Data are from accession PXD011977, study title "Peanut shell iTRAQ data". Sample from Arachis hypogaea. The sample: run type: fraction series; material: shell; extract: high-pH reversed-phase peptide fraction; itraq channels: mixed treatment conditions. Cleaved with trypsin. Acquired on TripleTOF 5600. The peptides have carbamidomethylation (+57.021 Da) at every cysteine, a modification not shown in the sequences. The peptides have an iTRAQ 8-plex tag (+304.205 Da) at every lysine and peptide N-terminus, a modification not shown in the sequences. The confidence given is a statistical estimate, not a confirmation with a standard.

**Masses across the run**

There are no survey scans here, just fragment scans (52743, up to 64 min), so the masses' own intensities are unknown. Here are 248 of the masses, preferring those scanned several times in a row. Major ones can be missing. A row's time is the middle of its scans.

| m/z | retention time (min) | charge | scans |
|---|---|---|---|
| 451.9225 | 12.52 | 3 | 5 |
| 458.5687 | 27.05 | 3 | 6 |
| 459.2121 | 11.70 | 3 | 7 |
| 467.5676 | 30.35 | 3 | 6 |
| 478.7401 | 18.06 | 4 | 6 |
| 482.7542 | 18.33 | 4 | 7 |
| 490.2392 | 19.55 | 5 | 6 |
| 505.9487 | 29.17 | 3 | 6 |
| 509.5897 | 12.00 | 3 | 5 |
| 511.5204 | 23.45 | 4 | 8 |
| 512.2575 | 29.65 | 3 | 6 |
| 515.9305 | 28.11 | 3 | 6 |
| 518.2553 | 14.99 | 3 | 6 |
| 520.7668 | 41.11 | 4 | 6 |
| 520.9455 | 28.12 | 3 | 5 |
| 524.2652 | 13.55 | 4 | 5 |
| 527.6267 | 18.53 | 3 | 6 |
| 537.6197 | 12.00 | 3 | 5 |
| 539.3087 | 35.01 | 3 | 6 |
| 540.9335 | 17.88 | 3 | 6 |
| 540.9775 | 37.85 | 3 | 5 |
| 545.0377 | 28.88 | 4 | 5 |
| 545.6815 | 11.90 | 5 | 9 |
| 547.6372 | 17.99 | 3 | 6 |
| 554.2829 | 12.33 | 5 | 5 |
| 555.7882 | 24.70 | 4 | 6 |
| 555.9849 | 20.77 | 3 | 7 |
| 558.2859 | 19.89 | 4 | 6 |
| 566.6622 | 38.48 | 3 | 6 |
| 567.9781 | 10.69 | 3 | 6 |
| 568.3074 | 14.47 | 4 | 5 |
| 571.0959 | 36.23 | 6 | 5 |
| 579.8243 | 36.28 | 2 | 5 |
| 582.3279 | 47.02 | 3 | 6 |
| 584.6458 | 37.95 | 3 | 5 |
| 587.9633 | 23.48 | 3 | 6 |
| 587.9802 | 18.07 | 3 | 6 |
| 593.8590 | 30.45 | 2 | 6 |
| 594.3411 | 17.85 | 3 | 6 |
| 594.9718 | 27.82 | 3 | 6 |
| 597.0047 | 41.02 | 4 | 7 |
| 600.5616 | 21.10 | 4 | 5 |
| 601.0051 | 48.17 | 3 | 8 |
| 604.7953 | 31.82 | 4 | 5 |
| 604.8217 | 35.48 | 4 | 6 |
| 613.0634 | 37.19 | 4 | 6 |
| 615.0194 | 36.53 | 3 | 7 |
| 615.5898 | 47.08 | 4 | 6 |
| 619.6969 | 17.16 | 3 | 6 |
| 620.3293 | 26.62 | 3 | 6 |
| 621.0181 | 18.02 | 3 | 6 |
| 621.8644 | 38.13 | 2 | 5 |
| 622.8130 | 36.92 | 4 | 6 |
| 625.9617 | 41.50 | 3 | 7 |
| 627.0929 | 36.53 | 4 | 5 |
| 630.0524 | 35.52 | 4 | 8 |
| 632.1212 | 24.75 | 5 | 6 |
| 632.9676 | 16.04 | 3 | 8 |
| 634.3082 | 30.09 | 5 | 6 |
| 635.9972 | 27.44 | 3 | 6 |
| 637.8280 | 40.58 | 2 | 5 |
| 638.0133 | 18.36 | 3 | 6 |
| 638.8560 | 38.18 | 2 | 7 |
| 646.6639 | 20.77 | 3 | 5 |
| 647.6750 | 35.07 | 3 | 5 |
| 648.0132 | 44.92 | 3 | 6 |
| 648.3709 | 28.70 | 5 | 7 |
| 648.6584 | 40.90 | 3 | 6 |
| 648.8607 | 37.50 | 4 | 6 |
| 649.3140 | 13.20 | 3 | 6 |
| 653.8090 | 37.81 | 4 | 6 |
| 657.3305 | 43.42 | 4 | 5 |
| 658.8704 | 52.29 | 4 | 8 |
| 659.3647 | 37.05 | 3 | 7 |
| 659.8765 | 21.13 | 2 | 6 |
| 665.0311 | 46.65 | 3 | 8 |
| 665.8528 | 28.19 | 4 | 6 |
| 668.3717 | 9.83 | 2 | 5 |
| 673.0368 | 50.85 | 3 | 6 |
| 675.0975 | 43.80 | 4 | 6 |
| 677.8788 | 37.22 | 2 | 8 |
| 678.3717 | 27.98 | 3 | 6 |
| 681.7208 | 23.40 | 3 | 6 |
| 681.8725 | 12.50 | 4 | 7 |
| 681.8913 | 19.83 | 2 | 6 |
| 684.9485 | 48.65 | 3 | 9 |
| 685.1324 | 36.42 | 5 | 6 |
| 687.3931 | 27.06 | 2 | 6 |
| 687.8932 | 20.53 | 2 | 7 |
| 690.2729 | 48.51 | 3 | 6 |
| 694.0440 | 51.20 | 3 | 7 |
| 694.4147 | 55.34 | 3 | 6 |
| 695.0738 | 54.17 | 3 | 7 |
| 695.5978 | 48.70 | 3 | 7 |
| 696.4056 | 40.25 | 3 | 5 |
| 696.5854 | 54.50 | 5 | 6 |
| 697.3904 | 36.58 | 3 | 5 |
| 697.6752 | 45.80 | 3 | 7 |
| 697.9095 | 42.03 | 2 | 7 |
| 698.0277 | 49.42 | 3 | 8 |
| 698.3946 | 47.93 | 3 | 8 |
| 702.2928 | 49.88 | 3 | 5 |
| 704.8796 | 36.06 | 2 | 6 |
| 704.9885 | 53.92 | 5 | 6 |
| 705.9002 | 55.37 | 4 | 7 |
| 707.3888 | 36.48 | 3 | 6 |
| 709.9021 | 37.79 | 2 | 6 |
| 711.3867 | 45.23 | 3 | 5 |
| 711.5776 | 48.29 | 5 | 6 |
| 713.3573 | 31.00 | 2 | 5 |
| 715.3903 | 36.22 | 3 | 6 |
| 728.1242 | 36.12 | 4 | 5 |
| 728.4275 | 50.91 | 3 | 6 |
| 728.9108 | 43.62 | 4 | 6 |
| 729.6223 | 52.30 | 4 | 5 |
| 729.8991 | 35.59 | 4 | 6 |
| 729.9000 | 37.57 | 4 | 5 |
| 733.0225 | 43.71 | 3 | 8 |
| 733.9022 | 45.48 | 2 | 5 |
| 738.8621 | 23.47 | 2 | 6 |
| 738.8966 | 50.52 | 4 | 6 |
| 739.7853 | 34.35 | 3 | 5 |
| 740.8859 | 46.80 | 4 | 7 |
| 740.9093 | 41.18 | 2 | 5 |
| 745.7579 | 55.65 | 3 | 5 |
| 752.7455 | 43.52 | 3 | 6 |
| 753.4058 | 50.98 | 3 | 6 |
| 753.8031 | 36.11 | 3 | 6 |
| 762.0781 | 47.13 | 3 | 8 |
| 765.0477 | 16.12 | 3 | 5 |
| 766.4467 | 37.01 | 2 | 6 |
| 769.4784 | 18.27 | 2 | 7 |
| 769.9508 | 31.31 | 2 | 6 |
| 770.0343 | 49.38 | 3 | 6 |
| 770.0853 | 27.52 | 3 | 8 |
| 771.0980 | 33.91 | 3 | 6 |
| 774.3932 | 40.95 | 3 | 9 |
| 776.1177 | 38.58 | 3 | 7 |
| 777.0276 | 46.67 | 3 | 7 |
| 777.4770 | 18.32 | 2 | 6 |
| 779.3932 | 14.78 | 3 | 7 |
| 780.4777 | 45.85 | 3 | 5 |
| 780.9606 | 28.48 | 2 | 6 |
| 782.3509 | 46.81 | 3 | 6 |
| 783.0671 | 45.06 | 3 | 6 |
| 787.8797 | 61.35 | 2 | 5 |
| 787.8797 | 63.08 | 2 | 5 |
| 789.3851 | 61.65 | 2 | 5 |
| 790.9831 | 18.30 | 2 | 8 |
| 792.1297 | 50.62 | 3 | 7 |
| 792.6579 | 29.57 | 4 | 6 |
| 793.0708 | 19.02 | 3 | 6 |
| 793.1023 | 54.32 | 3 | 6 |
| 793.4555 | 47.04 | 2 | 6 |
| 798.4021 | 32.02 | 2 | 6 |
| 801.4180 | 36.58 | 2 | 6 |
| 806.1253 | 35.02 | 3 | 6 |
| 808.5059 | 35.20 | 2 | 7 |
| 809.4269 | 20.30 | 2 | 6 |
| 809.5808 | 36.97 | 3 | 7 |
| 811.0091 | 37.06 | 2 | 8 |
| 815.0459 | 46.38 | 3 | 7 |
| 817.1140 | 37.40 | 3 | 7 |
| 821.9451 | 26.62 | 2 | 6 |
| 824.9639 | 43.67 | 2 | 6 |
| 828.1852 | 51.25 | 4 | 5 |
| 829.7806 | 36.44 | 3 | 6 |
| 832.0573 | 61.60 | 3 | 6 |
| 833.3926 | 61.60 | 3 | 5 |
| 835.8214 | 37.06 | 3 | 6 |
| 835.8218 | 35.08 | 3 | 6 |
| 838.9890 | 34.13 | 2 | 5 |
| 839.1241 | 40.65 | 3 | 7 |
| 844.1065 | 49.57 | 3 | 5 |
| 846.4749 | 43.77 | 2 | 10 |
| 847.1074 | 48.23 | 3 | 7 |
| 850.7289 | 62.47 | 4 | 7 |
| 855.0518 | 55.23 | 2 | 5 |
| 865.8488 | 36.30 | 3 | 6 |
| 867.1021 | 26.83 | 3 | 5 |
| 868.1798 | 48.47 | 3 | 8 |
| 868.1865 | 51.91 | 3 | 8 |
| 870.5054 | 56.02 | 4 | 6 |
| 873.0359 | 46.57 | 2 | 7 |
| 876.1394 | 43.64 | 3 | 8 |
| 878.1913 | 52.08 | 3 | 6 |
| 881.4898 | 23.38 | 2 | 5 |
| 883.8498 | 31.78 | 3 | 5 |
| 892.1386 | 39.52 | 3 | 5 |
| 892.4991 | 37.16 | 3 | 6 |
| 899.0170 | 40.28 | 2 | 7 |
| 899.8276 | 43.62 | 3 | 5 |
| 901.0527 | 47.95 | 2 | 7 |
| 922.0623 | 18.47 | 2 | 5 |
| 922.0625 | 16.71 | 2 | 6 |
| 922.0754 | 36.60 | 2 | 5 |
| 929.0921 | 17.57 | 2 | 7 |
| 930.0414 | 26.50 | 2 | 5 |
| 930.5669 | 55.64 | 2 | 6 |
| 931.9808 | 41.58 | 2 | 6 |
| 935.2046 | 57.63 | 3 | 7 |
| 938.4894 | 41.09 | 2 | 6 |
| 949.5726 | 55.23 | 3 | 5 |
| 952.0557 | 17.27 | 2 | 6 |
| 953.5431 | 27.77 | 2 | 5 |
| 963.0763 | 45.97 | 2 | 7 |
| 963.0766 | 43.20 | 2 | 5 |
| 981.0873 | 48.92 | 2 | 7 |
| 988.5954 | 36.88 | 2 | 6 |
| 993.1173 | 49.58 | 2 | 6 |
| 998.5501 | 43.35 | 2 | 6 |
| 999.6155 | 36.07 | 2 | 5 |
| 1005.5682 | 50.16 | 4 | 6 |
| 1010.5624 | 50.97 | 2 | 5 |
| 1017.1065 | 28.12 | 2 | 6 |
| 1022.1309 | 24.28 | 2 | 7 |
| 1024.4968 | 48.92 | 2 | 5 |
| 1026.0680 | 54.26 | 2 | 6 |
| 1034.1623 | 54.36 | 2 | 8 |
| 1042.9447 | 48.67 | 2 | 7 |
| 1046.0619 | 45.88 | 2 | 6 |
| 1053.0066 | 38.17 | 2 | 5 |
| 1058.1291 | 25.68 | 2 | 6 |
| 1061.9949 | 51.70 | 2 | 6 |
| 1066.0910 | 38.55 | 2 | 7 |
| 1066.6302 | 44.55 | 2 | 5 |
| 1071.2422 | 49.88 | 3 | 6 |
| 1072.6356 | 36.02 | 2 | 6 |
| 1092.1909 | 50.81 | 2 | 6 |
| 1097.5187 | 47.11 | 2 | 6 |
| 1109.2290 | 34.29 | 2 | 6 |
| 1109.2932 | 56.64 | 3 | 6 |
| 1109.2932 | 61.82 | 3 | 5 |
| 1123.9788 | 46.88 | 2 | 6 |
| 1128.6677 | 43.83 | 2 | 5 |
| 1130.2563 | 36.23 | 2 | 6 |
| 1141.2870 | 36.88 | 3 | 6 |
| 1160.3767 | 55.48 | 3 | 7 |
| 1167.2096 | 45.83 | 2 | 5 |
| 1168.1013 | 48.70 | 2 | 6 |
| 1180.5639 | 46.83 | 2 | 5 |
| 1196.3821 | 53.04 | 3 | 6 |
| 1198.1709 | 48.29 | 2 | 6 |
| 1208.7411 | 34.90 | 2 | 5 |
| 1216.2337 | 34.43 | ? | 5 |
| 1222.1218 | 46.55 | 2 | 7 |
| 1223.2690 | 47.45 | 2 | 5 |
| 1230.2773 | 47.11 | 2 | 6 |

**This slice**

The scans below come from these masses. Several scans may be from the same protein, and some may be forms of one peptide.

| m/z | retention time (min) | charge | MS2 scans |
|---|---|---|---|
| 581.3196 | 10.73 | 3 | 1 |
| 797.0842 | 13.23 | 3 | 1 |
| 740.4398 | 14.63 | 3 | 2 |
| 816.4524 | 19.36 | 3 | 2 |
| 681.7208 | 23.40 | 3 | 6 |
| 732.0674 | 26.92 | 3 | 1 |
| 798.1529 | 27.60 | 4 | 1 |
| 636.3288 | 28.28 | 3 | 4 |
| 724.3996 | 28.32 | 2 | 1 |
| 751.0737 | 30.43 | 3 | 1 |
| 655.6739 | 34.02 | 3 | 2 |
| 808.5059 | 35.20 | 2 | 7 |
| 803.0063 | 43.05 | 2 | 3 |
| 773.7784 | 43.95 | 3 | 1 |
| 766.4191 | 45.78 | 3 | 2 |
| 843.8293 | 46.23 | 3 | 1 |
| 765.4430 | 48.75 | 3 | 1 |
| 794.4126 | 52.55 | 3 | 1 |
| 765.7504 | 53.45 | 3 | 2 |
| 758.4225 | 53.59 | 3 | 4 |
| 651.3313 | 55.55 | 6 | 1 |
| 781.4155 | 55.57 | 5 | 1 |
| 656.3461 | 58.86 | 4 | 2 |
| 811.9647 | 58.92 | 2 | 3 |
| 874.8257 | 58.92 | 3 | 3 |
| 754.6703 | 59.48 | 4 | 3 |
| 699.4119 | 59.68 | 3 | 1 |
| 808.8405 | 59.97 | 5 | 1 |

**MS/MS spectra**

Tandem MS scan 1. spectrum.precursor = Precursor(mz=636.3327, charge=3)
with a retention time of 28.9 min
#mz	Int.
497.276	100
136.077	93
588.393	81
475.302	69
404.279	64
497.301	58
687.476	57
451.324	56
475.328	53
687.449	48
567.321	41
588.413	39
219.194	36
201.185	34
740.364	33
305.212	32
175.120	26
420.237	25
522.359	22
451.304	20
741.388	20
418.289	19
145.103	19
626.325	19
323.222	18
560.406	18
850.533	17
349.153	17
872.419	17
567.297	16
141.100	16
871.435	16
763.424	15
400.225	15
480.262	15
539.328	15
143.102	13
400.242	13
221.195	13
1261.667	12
Top candidate: VALVYGQMNEPPGAR at M+1 (confidence 70%); alternatively VALVYGQ[Deamidated]MNEPPGAR (confidence 10%); alternatively none of these (confidence 20%)
From: ATP synthase subunit beta, plastid (Ahy_B02g059665, A0A445AGZ1)
Fragment ions for the leading candidate:
136.077  imm. Y
175.120  y(1)
305.212  intact tag
400.225  y(4)
404.279  b(1)
480.262  y(5)-NH3
497.276  y(5)
560.406  a(3)
588.393  b(3)
626.325  y(6)
687.476  b(4)
740.364  y(7)
850.533  b(5)

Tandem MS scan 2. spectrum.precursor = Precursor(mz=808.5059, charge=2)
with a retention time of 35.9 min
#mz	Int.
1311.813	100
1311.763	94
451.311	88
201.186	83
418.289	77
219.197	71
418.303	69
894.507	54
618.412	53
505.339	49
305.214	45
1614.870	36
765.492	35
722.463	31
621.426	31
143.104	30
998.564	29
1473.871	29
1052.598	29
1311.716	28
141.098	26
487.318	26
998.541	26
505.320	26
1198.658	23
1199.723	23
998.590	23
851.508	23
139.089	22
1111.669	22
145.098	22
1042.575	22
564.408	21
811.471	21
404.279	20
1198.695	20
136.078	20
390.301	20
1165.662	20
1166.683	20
Top candidate: LSIFETGIK (confidence 99%)
From: ATP synthase subunit beta, plastid (Ahy_B02g059665, A0A445AGZ1)
Fragment ions:
305.214  intact tag
390.301  a(1)
418.303  b(1)
451.311  y(1)
487.318  b(2)-H2O
505.320  b(2)
564.408  y(2)
618.412  b(3)
621.426  y(3)
722.463  y(4)
765.492  b(4)
851.508  y(5)
894.507  b(5)
998.590  y(6)
1052.598  b(7)
1111.669  y(7)
1165.662  b(8)
1198.695  y(8)

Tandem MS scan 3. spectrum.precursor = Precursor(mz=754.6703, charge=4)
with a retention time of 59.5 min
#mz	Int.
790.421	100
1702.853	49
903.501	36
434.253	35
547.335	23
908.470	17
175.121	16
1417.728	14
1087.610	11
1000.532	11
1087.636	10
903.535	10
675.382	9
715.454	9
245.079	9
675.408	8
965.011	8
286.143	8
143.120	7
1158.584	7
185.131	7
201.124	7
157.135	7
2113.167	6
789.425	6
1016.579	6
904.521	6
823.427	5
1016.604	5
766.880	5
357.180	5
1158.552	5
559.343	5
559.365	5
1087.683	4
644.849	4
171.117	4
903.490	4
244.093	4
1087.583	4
Top candidate: ELQDIIAILGLDELSEEDRLTVAR (confidence 99%)
From: ATP synthase subunit beta, plastid (Ahy_B02g059665, A0A445AGZ1)
Fragment ions:
175.121  y(1)
201.124  internal-LS
244.093  internal-QD
434.253  b(1)
547.335  b(2)
559.365  y(5)
644.849  y(11)^2+
675.408  b(3)
715.454  y(6)
766.880  y(13)^2+
790.421  b(4)
823.427  y(14)^2+
903.501  b(5)
908.470  y(16)^2+
965.011  y(17)^2+
1000.532  y(18)^2+
1016.604  b(6)
1087.636  b(7)
1158.584  y(10)-NH3
1417.728  y(12)
1702.853  y(15)
2113.167  y(19)

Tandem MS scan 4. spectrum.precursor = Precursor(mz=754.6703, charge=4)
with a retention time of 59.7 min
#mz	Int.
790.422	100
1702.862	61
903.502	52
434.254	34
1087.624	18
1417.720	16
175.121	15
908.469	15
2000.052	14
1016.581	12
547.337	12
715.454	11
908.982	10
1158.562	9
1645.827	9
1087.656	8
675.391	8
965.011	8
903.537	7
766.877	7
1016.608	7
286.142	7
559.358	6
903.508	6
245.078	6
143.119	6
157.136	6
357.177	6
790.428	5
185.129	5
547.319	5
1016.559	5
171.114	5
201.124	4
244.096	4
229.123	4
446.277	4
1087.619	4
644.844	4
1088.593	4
The same precursor as scan 3 and at about the same time. The peaks in common include scan 3's y(5), y(6), y(11)^2+, y(12), y(13)^2+, y(15), y(16)^2+ and y(17)^2+.
Top candidate: ELQDIIAILGLDELSEEDRLTVAR (confidence 99%)
From: ATP synthase subunit beta, plastid (Ahy_B02g059665, A0A445AGZ1)
Fragment ions:
175.121  y(1)
185.129  internal-IA
201.124  internal-LS
245.078  internal-DE
357.177  internal-LQD
434.254  b(1)
446.277  y(4)
547.337  b(2)
559.358  y(5)
644.844  y(11)^2+
675.391  b(3)
715.454  y(6)
766.877  y(13)^2+
790.428  b(4)
903.508  b(5)
908.469  y(16)^2+
965.011  y(17)^2+
1016.581  b(6)
1087.624  b(7)
1158.562  y(10)-NH3
1417.720  y(12)
1645.827  y(14)
1702.862  y(15)
2000.052  y(18)

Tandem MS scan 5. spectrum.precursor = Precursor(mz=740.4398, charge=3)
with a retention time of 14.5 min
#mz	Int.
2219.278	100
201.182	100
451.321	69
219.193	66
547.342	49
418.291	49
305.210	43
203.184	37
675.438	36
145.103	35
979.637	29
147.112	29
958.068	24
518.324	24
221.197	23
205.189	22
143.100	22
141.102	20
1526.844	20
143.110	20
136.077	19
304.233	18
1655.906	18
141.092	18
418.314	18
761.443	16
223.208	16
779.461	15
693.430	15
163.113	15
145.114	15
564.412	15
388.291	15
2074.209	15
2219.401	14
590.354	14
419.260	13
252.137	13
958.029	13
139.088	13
Top candidate: LEKPATYDEIK (confidence 99%)
From: Glyceraldehyde-3-phosphate dehydrogenase (Ahy_B08g088981, A0A444XWG6)
Fragment ions:
136.077  imm. Y
305.210  intact tag
418.291  b(1)
451.321  y(1)
547.342  b(2)
564.412  y(2)
675.438  y(3)-H2O
979.637  b(3)
1526.844  b(8)
1655.906  b(9)

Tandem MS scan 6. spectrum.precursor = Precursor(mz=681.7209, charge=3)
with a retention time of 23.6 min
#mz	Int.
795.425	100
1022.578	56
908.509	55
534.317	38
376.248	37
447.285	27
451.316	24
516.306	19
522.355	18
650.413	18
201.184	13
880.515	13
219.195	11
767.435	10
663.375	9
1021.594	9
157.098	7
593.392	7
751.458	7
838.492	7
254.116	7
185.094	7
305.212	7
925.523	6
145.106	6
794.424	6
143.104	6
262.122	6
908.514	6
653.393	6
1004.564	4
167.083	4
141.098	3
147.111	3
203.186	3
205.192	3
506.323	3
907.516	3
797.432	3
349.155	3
Top candidate: AASFNIIPSSTGAAK (confidence 99%)
From: Glyceraldehyde-3-phosphate dehydrogenase (Ahy_B08g088981, A0A444XWG6)
Fragment ions:
305.212  intact tag
376.248  b(1)
447.285  b(2)
451.316  y(1)
506.323  a(3)
516.306  b(3)-H2O
522.355  y(2)
534.317  b(3)
593.392  y(3)
650.413  y(4)
663.375  b(4)-H2O
751.458  y(5)
767.435  a(5)
795.425  b(5)
838.492  y(6)
880.515  a(6)
907.516  y(7)-H2O
908.514  b(6)
925.523  y(7)
1004.564  b(7)-NH3
1021.594  b(7)
1022.578  y(8)

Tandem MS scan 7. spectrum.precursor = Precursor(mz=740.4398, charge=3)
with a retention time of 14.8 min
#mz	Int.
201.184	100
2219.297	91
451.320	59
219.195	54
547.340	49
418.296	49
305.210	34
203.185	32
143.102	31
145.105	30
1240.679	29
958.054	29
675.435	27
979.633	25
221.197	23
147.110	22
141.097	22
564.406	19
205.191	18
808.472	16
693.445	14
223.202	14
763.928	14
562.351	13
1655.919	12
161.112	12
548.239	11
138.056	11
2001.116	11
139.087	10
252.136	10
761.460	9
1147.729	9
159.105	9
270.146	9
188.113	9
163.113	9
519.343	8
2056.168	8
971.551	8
The same precursor as scan 5 and at about the same time. Recurring here: scan 5's b(1), b(2), b(3), b(9), y(1) and y(2).
Top candidate: LEKPATYDEIK (confidence 99%)
From: Glyceraldehyde-3-phosphate dehydrogenase (Ahy_B08g088981, A0A444XWG6)
Fragment ions:
252.136  internal-PAT-H2O
270.146  internal-PAT
305.210  intact tag
418.296  b(1)
451.320  y(1)
519.343  a(2)
547.340  b(2)
548.239  internal-PATYD
564.406  y(2)
675.435  y(3)-H2O
693.445  y(3)
763.928  b(8)^2+
808.472  y(4)
971.551  y(5)
979.633  b(3)
1147.729  b(5)
1240.679  y(8)
1655.919  b(9)
2219.297  precursor

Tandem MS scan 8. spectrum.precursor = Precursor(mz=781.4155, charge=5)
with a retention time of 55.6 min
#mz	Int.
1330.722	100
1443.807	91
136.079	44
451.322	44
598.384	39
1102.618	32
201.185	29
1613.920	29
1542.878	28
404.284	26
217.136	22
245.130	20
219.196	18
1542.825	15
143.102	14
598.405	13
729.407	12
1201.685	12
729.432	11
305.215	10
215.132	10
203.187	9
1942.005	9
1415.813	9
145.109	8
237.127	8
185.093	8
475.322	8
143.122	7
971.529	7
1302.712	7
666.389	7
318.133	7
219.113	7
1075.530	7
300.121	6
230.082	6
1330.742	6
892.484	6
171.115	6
Top candidate: VALQRDDVELVAVNDPFITTDYMTYMFK (confidence 90%)
From: Glyceraldehyde-3-phosphate dehydrogenase (Ahy_B08g088981, A0A444XWG6)
Fragment ions:
136.079  imm. Y
171.115  internal-VA
245.130  internal-PF
305.215  intact tag
404.284  b(1)
451.322  y(1)
475.322  b(2)
598.384  y(2)
729.432  y(3)
892.484  y(4)
971.529  b(15)^2+
1102.618  b(7)
1201.685  b(8)
1330.722  b(9)
1415.813  a(10)
1443.807  b(10)
1542.878  b(11)
1613.920  b(12)

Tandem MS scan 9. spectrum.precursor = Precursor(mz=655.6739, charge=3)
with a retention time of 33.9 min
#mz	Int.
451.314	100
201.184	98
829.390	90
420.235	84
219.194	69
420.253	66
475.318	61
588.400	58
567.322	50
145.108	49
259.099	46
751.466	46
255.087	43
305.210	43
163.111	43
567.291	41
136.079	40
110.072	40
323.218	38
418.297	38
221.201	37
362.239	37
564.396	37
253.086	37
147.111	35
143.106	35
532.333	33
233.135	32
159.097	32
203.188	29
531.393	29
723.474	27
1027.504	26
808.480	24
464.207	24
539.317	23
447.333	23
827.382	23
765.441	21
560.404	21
Top candidate: DFFDQSLDEIK (confidence 99%)
From: Protein kinase domain-containing protein (Ahy_B05g075649, A0A444Z1Q0)
Fragment ions:
305.210  intact tag
420.235  b(1)
451.314  y(1)
564.396  y(2)
829.390  b(4)

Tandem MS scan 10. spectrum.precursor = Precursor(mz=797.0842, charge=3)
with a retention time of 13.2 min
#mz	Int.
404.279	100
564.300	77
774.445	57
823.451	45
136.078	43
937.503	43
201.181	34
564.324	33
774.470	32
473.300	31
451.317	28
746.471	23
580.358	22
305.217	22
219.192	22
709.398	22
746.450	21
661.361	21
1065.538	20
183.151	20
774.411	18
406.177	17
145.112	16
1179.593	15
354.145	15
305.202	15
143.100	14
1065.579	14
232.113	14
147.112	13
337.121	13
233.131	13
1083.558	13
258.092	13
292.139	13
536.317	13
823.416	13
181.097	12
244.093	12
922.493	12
Top candidate: VCPIYQNQCVNEEK (confidence 99%)
From: Purple acid phosphatase (Ahy_A08g041228, A0A445C231)
Fragment ions:
136.078  imm. Y
244.093  internal-NE
404.279  b(1)
451.317  y(1)
536.317  a(2)
580.358  y(2)
661.361  b(3)
709.398  y(3)
746.450  a(4)
774.445  b(4)
823.451  y(4)
937.503  b(5)
1179.593  b(7)

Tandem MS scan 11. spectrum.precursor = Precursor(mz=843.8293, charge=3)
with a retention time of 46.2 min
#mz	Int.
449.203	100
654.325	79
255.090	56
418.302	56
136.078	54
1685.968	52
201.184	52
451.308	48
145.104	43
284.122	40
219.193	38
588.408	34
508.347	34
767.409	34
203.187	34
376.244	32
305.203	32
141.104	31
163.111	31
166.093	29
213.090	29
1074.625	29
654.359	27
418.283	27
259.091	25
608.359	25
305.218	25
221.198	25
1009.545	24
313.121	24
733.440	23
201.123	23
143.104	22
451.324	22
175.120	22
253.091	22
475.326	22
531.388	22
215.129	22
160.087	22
Top candidate: LGISLGTQILDENYSLGK (confidence 90%)
From: Protein EXORDIUM (Ahy_B07g086166, A0A444Y952)
Fragment ions:
136.078  imm. Y
305.218  intact tag
418.302  b(1)
451.324  y(1)
475.326  b(2)
508.347  y(2)
588.408  b(3)

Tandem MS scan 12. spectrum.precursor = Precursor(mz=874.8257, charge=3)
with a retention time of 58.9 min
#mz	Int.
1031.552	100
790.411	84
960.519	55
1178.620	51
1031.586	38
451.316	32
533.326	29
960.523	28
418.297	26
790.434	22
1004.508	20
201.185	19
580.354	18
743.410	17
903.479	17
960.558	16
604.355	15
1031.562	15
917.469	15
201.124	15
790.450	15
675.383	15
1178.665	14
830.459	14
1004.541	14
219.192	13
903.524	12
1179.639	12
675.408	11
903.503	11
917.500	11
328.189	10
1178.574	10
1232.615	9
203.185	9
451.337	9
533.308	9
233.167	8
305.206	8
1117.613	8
Top candidate: IDAADLGAFLVDISSSYEK (confidence 99%)
From: Transmembrane protein (Ahy_A03g010258, A0A445DLS6)
Fragment ions:
418.297  b(1)
451.316  y(1)
533.326  b(2)
580.354  y(2)
604.355  b(3)
675.408  b(4)
743.410  y(3)
790.434  b(5)
830.459  y(4)
903.503  b(6)
917.500  y(5)
960.523  b(7)
1004.508  y(6)
1031.562  b(8)
1117.613  y(7)
1178.620  b(9)
1232.615  y(8)

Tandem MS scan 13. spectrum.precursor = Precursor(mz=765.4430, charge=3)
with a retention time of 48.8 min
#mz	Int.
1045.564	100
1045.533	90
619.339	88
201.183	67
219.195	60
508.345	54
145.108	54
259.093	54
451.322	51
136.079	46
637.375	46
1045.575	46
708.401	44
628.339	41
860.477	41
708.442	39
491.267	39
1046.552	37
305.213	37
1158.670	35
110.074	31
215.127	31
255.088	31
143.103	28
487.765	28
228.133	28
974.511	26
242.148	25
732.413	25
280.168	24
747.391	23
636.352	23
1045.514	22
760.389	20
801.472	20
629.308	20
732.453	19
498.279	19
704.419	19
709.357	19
Top candidate: ADQIQNAILTTIAEGK (confidence 99%)
From: Isopropylmalate dehydrogenase-like domain-containing protein (Ahy_A02g005503, A0A445E6U6)
Fragment ions:
305.213  intact tag
451.322  y(1)
491.267  b(2)
508.345  y(2)
619.339  b(3)
637.375  y(3)
704.419  a(4)
732.413  b(4)
860.477  b(5)
974.511  b(6)
1045.564  b(7)

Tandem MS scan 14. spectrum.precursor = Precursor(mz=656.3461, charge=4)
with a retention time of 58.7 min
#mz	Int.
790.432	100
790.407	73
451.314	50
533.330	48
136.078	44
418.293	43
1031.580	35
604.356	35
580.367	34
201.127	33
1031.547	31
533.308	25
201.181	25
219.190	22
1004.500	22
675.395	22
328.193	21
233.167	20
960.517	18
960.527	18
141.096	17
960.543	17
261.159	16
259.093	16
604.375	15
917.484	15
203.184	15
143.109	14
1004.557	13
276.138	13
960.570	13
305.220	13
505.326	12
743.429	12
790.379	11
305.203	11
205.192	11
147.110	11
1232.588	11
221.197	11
The same neutral mass as scan 12, at another charge and at about the same time. Recurring here: scan 12's b(3), b(4), b(5), b(7), b(8), y(1), y(2) and y(5).
Top candidate: IDAADLGAFLVDISSSYEK (confidence 99%)
From: Transmembrane protein (Ahy_A03g010258, A0A445DLS6)
Fragment ions:
136.078  imm. Y
261.159  internal-FL
418.293  b(1)
451.314  y(1)
505.326  a(2)
533.330  b(2)
580.367  y(2)
604.356  b(3)
675.395  b(4)
743.429  y(3)
790.432  b(5)
917.484  y(5)
960.527  b(7)
1031.580  b(8)

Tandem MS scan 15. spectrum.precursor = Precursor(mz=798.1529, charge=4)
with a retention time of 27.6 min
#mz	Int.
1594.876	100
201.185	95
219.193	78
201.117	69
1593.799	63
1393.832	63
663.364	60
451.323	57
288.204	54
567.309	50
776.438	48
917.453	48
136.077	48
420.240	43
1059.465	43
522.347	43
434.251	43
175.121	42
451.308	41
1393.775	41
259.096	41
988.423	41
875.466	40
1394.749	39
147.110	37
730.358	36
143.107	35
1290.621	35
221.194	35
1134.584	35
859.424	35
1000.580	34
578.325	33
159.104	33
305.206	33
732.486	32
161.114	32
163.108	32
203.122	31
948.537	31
Top candidate: DFYEEAPSISGMSEQDVTEYRK (confidence 90%)
From: RNA helicase (Ahy_A06g027130, A0A445CMR5)
Fragment ions:
136.077  imm. Y
420.240  b(1)
451.323  y(1)
567.309  b(2)
663.364  y(8)-NH3^2+
730.358  b(3)
859.424  b(4)
917.453  y(13)^2+
1000.580  y(5)

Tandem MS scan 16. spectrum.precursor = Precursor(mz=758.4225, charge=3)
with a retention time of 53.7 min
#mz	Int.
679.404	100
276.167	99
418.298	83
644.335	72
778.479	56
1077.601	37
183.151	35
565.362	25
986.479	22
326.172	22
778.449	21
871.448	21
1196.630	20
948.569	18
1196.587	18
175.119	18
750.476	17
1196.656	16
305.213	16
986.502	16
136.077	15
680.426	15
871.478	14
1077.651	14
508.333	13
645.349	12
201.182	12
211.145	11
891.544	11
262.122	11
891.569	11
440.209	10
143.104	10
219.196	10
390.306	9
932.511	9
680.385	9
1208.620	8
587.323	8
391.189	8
Top candidate: IFNVLGEPIDNLGPVDTR (confidence 99%)
From: ATP synthase subunit beta, plastid (Ahy_B02g059665, A0A445AGZ1)
Fragment ions:
175.119  y(1)
183.151  internal-PI-CO
211.145  internal-PI
276.167  y(2)
305.213  intact tag
326.172  internal-PID
390.306  a(1)
391.189  y(3)
418.298  b(1)
565.362  b(2)
587.323  y(5)
644.335  y(6)
679.404  b(3)
778.479  b(4)
871.478  y(8)
891.569  b(5)
948.569  b(6)
986.479  y(9)
1196.630  y(11)

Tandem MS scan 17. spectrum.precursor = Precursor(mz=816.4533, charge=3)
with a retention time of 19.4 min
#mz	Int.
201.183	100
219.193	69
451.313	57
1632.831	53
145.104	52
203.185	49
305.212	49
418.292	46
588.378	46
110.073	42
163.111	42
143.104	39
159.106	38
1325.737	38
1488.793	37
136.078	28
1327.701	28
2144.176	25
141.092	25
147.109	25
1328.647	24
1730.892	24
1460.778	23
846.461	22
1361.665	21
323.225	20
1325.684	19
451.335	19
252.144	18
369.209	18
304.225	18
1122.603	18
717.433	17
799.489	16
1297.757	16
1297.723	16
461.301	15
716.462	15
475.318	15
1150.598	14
Top candidate: LHLRDEAGEYLEEHK (confidence 99%)
From: Endoplasmin homolog (Ahy_A07g034704, A0A445CCH7)
Fragment ions:
110.073  imm. H
136.078  imm. Y
305.212  intact tag
418.292  b(1)
451.313  y(1)
588.378  y(2)
717.433  y(3)
846.461  y(4)
1122.603  y(6)
1325.737  b(9)
1460.778  a(10)
1488.793  b(10)
1730.892  b(12)

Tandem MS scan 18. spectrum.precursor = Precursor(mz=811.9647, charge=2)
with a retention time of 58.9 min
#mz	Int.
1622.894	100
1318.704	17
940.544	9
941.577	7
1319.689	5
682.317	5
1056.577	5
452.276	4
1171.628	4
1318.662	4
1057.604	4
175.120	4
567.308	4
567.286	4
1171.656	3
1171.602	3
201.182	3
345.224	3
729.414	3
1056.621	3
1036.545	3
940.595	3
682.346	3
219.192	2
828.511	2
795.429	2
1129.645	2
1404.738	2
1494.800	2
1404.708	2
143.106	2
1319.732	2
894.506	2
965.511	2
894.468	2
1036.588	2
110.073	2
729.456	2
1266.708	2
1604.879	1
Top candidate: FDDLVAAIEAVR (confidence 99%)
From: Thioredoxin domain-containing protein (Ahy_A04g018021, A0A445DCK7)
Fragment ions:
175.120  y(1)
345.224  y(3)
452.276  b(1)
567.308  b(2)
682.346  b(3)
729.414  y(7)
795.429  b(4)
941.577  y(9)
965.511  b(6)
1036.545  b(7)
1056.621  y(10)
1171.628  y(11)
1622.894  precursor

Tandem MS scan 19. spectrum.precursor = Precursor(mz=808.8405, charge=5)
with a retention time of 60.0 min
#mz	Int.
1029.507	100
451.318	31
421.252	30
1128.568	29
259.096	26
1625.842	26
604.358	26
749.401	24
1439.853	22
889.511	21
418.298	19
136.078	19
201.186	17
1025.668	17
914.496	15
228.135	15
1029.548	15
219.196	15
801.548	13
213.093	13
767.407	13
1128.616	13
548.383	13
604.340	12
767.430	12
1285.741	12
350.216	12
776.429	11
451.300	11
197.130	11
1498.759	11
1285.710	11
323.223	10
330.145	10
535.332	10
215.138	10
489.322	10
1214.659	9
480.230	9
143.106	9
Top candidate: IADYFDVIAGTSTGGLITAMLGAPDANANNPRPK (confidence 90%)
From: Patatin (Ahy_Scaffold1g107416, A0A444WVN5)
Fragment ions:
136.078  imm. Y
197.130  internal-IT-H2O
215.138  internal-IT
228.135  internal-GGL
418.298  b(1)
451.318  y(1)
604.358  b(3)
749.401  y(11)^2+
767.430  b(4)
914.496  b(5)
1029.507  b(6)
1128.568  b(7)
1285.710  y(23)^2+
1285.741  y(9)
1625.842  y(13)

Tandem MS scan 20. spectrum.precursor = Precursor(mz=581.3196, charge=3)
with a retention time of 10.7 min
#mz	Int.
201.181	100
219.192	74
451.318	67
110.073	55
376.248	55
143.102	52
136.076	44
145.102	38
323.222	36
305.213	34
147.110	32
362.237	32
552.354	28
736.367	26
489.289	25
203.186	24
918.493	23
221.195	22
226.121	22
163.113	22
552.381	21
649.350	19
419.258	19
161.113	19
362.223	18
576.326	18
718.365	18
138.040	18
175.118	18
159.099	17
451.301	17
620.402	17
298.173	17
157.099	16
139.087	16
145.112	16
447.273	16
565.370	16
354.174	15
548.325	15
Top candidate: ATGDSLSQINK (confidence 85%); alternatively none of these (confidence 15%)
From: Eukaryotic translation initiation factor 3 subunit G (Ahy_A03g011034, A0A445DPD6)
Fragment ions:
305.213  intact tag
376.248  b(1)
447.273  y(5)^2+
451.318  y(1)
548.325  y(2)-NH3
565.370  y(2)
649.350  b(4)
718.365  b(5)-H2O
736.367  b(5)
918.493  b(7)-H2O

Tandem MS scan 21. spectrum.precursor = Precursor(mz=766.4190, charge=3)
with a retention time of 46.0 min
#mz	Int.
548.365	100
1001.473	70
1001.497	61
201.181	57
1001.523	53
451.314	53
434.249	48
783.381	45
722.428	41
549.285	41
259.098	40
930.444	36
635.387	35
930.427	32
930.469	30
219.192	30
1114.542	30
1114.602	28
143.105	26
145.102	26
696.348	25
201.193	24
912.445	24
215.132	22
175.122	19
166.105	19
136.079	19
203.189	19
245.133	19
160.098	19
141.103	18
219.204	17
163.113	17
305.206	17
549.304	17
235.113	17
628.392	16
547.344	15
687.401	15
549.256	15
Top candidate: EDFSFALFSGGLSSPK (confidence 99%)
From: Purple acid phosphatase (Ahy_A08g041228, A0A445C231)
Fragment ions:
434.249  b(1)
451.314  y(1)
548.365  y(2)
549.285  b(2)
635.387  y(3)
696.348  b(3)
722.428  y(4)
783.381  b(4)
912.445  b(5)-H2O
930.444  b(5)
1001.497  b(6)

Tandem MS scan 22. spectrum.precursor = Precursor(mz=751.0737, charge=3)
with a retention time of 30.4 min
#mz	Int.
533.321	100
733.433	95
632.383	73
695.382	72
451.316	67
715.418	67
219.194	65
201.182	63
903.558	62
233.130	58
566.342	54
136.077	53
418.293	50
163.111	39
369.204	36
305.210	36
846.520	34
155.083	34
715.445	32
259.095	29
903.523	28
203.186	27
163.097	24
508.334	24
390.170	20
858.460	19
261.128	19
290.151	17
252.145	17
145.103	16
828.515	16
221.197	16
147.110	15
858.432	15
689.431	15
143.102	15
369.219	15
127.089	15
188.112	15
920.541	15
Top candidate: LDVTIGPYETYEDK (confidence 99%)
From: Nudix hydrolase domain-containing protein (Ahy_A04g021623, A0A445DL13)
Fragment ions:
136.077  imm. Y
305.210  intact tag
418.293  b(1)
451.316  y(1)
533.321  b(2)
566.342  y(2)
632.383  b(3)
695.382  y(3)
715.418  b(4)-H2O
733.433  b(4)
828.515  b(5)-H2O
846.520  b(5)
858.460  y(4)
903.523  b(6)

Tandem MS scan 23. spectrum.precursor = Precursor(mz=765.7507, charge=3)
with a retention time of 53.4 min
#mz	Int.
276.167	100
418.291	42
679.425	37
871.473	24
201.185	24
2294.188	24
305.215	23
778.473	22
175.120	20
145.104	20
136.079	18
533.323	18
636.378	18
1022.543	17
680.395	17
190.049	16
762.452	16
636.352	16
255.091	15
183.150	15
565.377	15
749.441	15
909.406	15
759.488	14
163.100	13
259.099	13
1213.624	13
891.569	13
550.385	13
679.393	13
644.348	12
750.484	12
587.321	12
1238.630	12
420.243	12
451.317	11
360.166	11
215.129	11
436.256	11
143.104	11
Top candidate: IFNVLGEPIDNLGPVDTR, carrying a sodium ion in place of a proton (+21.982 Da) at an undetermined site (confidence 40%); alternatively none of these (confidence 60%)
From: ATP synthase subunit beta, plastid (Ahy_B02g059665, A0A445AGZ1), if the peptide is right
Fragment ions:
175.120  y(1)
276.167  y(2)
305.215  intact tag
418.291  b(1)
565.377  b(2)
587.321  y(5)
644.348  y(6)
679.425  b(3)
750.484  a(4)
778.473  b(4)
871.473  y(8)
891.569  b(5)

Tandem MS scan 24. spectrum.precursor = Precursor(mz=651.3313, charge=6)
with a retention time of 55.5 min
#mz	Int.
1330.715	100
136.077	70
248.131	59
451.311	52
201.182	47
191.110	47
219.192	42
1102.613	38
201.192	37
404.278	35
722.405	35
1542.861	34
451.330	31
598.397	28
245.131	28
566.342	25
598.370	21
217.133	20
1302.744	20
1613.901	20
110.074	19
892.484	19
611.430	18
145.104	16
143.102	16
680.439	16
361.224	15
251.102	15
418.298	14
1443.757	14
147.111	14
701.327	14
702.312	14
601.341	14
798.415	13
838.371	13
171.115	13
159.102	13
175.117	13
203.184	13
Same neutral mass as scan 8, at another charge and at about the same time. Shared peaks include that scan's b(1), b(7), b(9), b(11), b(12), y(1) and y(4).
Top candidate: VALQRDDVELVAVNDPFITTDYMTYMFK (confidence 90%)
From: Glyceraldehyde-3-phosphate dehydrogenase (Ahy_B08g088981, A0A444XWG6)
Fragment ions:
136.077  imm. Y
404.278  b(1)
451.311  y(1)
601.341  b(8)^2+
722.405  b(10)^2+
892.484  y(4)
1102.613  b(7)
1330.715  b(9)
1542.861  b(11)
1613.901  b(12)

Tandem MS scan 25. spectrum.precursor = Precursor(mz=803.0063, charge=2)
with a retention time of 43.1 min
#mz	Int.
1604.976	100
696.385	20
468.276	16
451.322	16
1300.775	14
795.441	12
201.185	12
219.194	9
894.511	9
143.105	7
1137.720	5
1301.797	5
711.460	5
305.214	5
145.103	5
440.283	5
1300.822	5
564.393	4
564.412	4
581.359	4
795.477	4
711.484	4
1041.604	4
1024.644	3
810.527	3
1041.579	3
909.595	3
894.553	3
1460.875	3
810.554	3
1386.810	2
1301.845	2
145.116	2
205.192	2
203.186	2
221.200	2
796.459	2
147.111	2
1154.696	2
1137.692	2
Top candidate: YLDVVFLK (confidence 99%)
From: Thioredoxin domain-containing protein (Ahy_A04g018021, A0A445DCK7)
Fragment ions:
305.214  intact tag
440.283  a(1)
451.322  y(1)
468.276  b(1)
564.393  y(2)
581.359  b(2)
696.385  b(3)
711.460  y(3)
795.441  b(4)
810.527  y(4)
894.511  b(5)
909.595  y(5)
1024.644  y(6)
1041.604  b(6)
1137.720  y(7)
1154.696  b(7)
1604.976  precursor

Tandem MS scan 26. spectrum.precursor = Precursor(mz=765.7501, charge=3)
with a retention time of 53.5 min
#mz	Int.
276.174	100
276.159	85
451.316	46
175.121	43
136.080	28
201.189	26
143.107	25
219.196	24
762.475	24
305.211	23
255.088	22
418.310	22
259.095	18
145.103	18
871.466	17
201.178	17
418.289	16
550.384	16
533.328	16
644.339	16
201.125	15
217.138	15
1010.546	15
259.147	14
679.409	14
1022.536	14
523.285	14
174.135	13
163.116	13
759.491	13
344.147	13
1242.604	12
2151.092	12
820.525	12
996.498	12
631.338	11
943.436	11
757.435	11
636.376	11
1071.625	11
Top candidate: IFNVLGEPIDNLGPVDTR + a sodium ion in place of a proton (+21.982 Da) (site open) (confidence 40%); alternatively none of these (confidence 60%)
From: ATP synthase subunit beta, plastid (Ahy_B02g059665, A0A445AGZ1), if the peptide is right
Fragment ions:
175.121  y(1)
305.211  intact tag
644.339  y(6)
679.409  b(3)
871.466  y(8)

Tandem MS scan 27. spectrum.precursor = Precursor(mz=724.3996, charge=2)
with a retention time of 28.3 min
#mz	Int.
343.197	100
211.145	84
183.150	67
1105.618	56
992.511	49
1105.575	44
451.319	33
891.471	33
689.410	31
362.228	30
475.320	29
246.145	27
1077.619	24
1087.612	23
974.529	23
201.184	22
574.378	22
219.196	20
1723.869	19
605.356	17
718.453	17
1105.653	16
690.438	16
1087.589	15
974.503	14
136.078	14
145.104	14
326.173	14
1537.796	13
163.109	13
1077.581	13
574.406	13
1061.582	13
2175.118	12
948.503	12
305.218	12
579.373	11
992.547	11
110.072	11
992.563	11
Top candidate: GLVDSDTLPLN (confidence 99%)
From: Endoplasmin homolog (Ahy_A07g034704, A0A445CCH7)
Fragment ions:
183.150  internal-LP-CO
211.145  internal-LP
246.145  y(2)
326.173  y(3)-NH3
343.197  y(3)
362.228  b(1)
475.320  b(2)
574.378  b(3)
689.410  b(4)
891.471  b(6)
974.503  b(7)-H2O
992.511  b(7)
1087.589  b(8)-H2O
1105.618  b(8)

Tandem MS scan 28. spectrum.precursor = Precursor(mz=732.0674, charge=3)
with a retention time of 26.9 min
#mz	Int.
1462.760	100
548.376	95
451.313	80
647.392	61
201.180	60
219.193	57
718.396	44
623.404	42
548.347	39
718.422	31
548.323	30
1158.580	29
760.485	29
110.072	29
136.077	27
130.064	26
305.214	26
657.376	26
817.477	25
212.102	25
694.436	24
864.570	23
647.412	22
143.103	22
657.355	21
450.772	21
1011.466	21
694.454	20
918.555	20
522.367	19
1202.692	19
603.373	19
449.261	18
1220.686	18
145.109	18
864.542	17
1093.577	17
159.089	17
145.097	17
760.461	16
Top candidate: GAGLDVFENEPNVPK (confidence 90%)
From: glyoxylate reductase (NADP(+)) (Ahy_A09g046226, A0A445BPA9)
Fragment ions:
451.313  y(1)
548.376  y(2)
603.373  b(4)
718.396  b(5)
817.477  b(6)
1093.577  b(8)

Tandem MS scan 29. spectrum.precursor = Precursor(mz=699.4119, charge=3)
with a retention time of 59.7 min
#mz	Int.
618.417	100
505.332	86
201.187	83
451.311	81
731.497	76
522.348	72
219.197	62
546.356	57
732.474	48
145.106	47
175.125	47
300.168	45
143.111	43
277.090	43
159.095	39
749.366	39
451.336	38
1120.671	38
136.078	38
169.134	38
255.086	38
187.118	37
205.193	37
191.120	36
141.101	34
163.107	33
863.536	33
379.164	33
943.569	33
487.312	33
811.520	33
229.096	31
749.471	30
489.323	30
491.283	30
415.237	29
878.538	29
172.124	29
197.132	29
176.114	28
Top candidate: TVLIM[Oxidation]ELINNIAK (confidence 99%)
From: ATP synthase subunit beta, plastid (Ahy_B02g059665, A0A445AGZ1)
Fragment ions:
451.311  y(1)
487.312  b(2)-H2O
505.332  b(2)
522.348  y(2)
618.417  b(3)
731.497  b(4)
732.474  y(4)-NH3
749.471  y(4)
863.536  y(5)
878.538  b(5)
1120.671  b(7)

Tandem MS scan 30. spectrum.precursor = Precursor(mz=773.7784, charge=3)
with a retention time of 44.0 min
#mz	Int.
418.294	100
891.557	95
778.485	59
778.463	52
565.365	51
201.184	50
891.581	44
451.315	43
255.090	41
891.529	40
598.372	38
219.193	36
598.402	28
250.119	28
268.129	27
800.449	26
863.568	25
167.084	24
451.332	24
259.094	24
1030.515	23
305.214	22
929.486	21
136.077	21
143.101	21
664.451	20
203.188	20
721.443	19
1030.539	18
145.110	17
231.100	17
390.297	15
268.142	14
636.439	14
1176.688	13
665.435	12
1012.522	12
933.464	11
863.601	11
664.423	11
Top candidate: IFVGGLPSTITESDFK (confidence 99%)
From: RRM domain-containing protein (Ahy_A01g004637, A0A445EWP2)
Fragment ions:
305.214  intact tag
390.297  a(1)
418.294  b(1)
451.315  y(1)
565.365  b(2)
636.439  a(3)
664.423  b(3)
721.443  b(4)
778.485  b(5)
800.449  y(4)
863.568  a(6)
891.557  b(6)
929.486  y(5)
1012.522  y(6)-H2O
1030.539  y(6)
1176.688  b(9)

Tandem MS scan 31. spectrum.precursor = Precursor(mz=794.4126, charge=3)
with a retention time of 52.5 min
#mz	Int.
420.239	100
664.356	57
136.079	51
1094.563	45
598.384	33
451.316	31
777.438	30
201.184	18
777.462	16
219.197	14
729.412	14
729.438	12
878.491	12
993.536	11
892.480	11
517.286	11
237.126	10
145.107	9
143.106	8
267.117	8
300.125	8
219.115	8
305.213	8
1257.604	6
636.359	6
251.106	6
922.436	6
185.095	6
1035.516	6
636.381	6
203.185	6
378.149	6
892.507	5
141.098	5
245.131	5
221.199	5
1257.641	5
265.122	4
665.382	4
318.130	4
Compared with scan 8, this peptide measures about 1521.83 Da lighter. The peaks in common include scan 8's y(1), y(2), y(3) and y(4).
Top candidate: DPFITTDYMTYMFK (confidence 99%)
From: Glyceraldehyde-3-phosphate dehydrogenase (Ahy_B08g088981, A0A444XWG6)
Fragment ions:
136.079  imm. Y
305.213  intact tag
318.130  internal-TTD
420.239  b(1)
451.316  y(1)
517.286  b(2)
598.384  y(2)
636.359  a(3)
664.356  b(3)
729.438  y(3)
777.438  b(4)
878.491  b(5)
892.480  y(4)
993.536  y(5)
1094.563  b(7)
1257.641  b(8)

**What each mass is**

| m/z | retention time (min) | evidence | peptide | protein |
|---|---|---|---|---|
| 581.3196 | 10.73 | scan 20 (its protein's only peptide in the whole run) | ATGDSLSQINK | Eukaryotic translation initiation factor 3 subunit G (A0A445DPD6) (rests on one peptide) |
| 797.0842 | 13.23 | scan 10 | VCPIYQNQCVNEEK | Purple acid phosphatase (A0A445C231) |
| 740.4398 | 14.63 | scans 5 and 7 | LEKPATYDEIK | Glyceraldehyde-3-phosphate dehydrogenase (A0A444XWG6) |
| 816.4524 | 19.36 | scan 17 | LHLRDEAGEYLEEHK | Endoplasmin homolog (A0A445CCH7) |
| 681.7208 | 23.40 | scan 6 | AASFNIIPSSTGAAK | Glyceraldehyde-3-phosphate dehydrogenase (A0A444XWG6) |
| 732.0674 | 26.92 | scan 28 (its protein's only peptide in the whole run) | GAGLDVFENEPNVPK | glyoxylate reductase (NADP(+)) (A0A445BPA9) (rests on one peptide) |
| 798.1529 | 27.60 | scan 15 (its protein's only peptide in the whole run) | DFYEEAPSISGMSEQDVTEYRK | RNA helicase (A0A445CMR5) (rests on one peptide) |
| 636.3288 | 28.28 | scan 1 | VALVYGQMNEPPGAR at M+1 (uncertain) | ATP synthase subunit beta, plastid (A0A445AGZ1) |
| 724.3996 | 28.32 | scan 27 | GLVDSDTLPLN | Endoplasmin homolog (A0A445CCH7) |
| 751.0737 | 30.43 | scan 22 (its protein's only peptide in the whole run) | LDVTIGPYETYEDK | Nudix hydrolase domain-containing protein (A0A445DL13) (rests on one peptide) |
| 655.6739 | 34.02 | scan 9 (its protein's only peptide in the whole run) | DFFDQSLDEIK | Protein kinase domain-containing protein (A0A444Z1Q0) (rests on one peptide) |
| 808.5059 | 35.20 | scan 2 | LSIFETGIK | ATP synthase subunit beta, plastid (A0A445AGZ1) |
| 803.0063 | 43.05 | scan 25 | YLDVVFLK | Thioredoxin domain-containing protein (A0A445DCK7) |
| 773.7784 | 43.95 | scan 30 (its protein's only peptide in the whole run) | IFVGGLPSTITESDFK | RRM domain-containing protein (A0A445EWP2) (rests on one peptide) |
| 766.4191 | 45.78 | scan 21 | EDFSFALFSGGLSSPK | Purple acid phosphatase (A0A445C231) |
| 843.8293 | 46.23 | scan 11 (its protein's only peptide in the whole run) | LGISLGTQILDENYSLGK | Protein EXORDIUM (A0A444Y952) (rests on one peptide) |
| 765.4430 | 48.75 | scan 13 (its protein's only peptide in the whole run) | ADQIQNAILTTIAEGK | Isopropylmalate dehydrogenase-like domain-containing protein (A0A445E6U6) (rests on one peptide) |
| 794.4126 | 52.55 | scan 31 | DPFITTDYMTYMFK | Glyceraldehyde-3-phosphate dehydrogenase (A0A444XWG6) |
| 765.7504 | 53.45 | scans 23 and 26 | IFNVLGEPIDNLGPVDTR and a sodium ion in place of a proton (+21.982 Da), position not fixed by the fragments (only a guess) | ATP synthase subunit beta, plastid (A0A445AGZ1), if the peptide is right |
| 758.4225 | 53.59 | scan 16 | IFNVLGEPIDNLGPVDTR | ATP synthase subunit beta, plastid (A0A445AGZ1) |
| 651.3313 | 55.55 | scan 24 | VALQRDDVELVAVNDPFITTDYMTYMFK | Glyceraldehyde-3-phosphate dehydrogenase (A0A444XWG6) |
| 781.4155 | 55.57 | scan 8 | VALQRDDVELVAVNDPFITTDYMTYMFK | Glyceraldehyde-3-phosphate dehydrogenase (A0A444XWG6) |
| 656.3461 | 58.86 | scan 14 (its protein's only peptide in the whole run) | IDAADLGAFLVDISSSYEK | Transmembrane protein (A0A445DLS6) (rests on one peptide) |
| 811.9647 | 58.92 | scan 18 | FDDLVAAIEAVR | Thioredoxin domain-containing protein (A0A445DCK7) |
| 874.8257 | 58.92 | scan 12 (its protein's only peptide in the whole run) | IDAADLGAFLVDISSSYEK | Transmembrane protein (A0A445DLS6) (rests on one peptide) |
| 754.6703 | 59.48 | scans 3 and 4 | ELQDIIAILGLDELSEEDRLTVAR | ATP synthase subunit beta, plastid (A0A445AGZ1) |
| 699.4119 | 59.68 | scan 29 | TVLIM[Oxidation]ELINNIAK | ATP synthase subunit beta, plastid (A0A445AGZ1) |
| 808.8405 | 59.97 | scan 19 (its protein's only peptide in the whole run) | IADYFDVIAGTSTGGLITAMLGAPDANANNPRPK | Patatin (A0A444WVN5) (rests on one peptide) |

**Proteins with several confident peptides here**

- Scans 1, 2, 3, 4, 16 and 29: 5 peptides of ATP synthase subunit beta, plastid (Ahy_B02g059665, A0A445AGZ1). These scans cover residues 104-121, 140-148, 173-185, 226-240 and 394-417 of its 617 residues. Scans 23 and 26 may belong here too.
- Scans 5, 6, 7, 8, 24 and 31: 4 peptides of Glyceraldehyde-3-phosphate dehydrogenase (Ahy_B08g088981, A0A444XWG6). These scans cover residues 21-48, 203-217 and 251-261 of its 336 residues.
- Scans 10 and 21: 2 peptides of Purple acid phosphatase (Ahy_A08g041228, A0A445C231). These scans cover residues 156-171 and 524-537 of its 630 residues.
- Scans 17 and 27: 2 peptides of Endoplasmin homolog (Ahy_A07g034704, A0A445CCH7). These scans cover residues 251-265 and 441-451 of its 805 residues.
- Scans 18 and 25: 2 peptides of Thioredoxin domain-containing protein (Ahy_A04g018021, A0A445DCK7). These scans cover residues 128-135 and 174-185 of its 187 residues.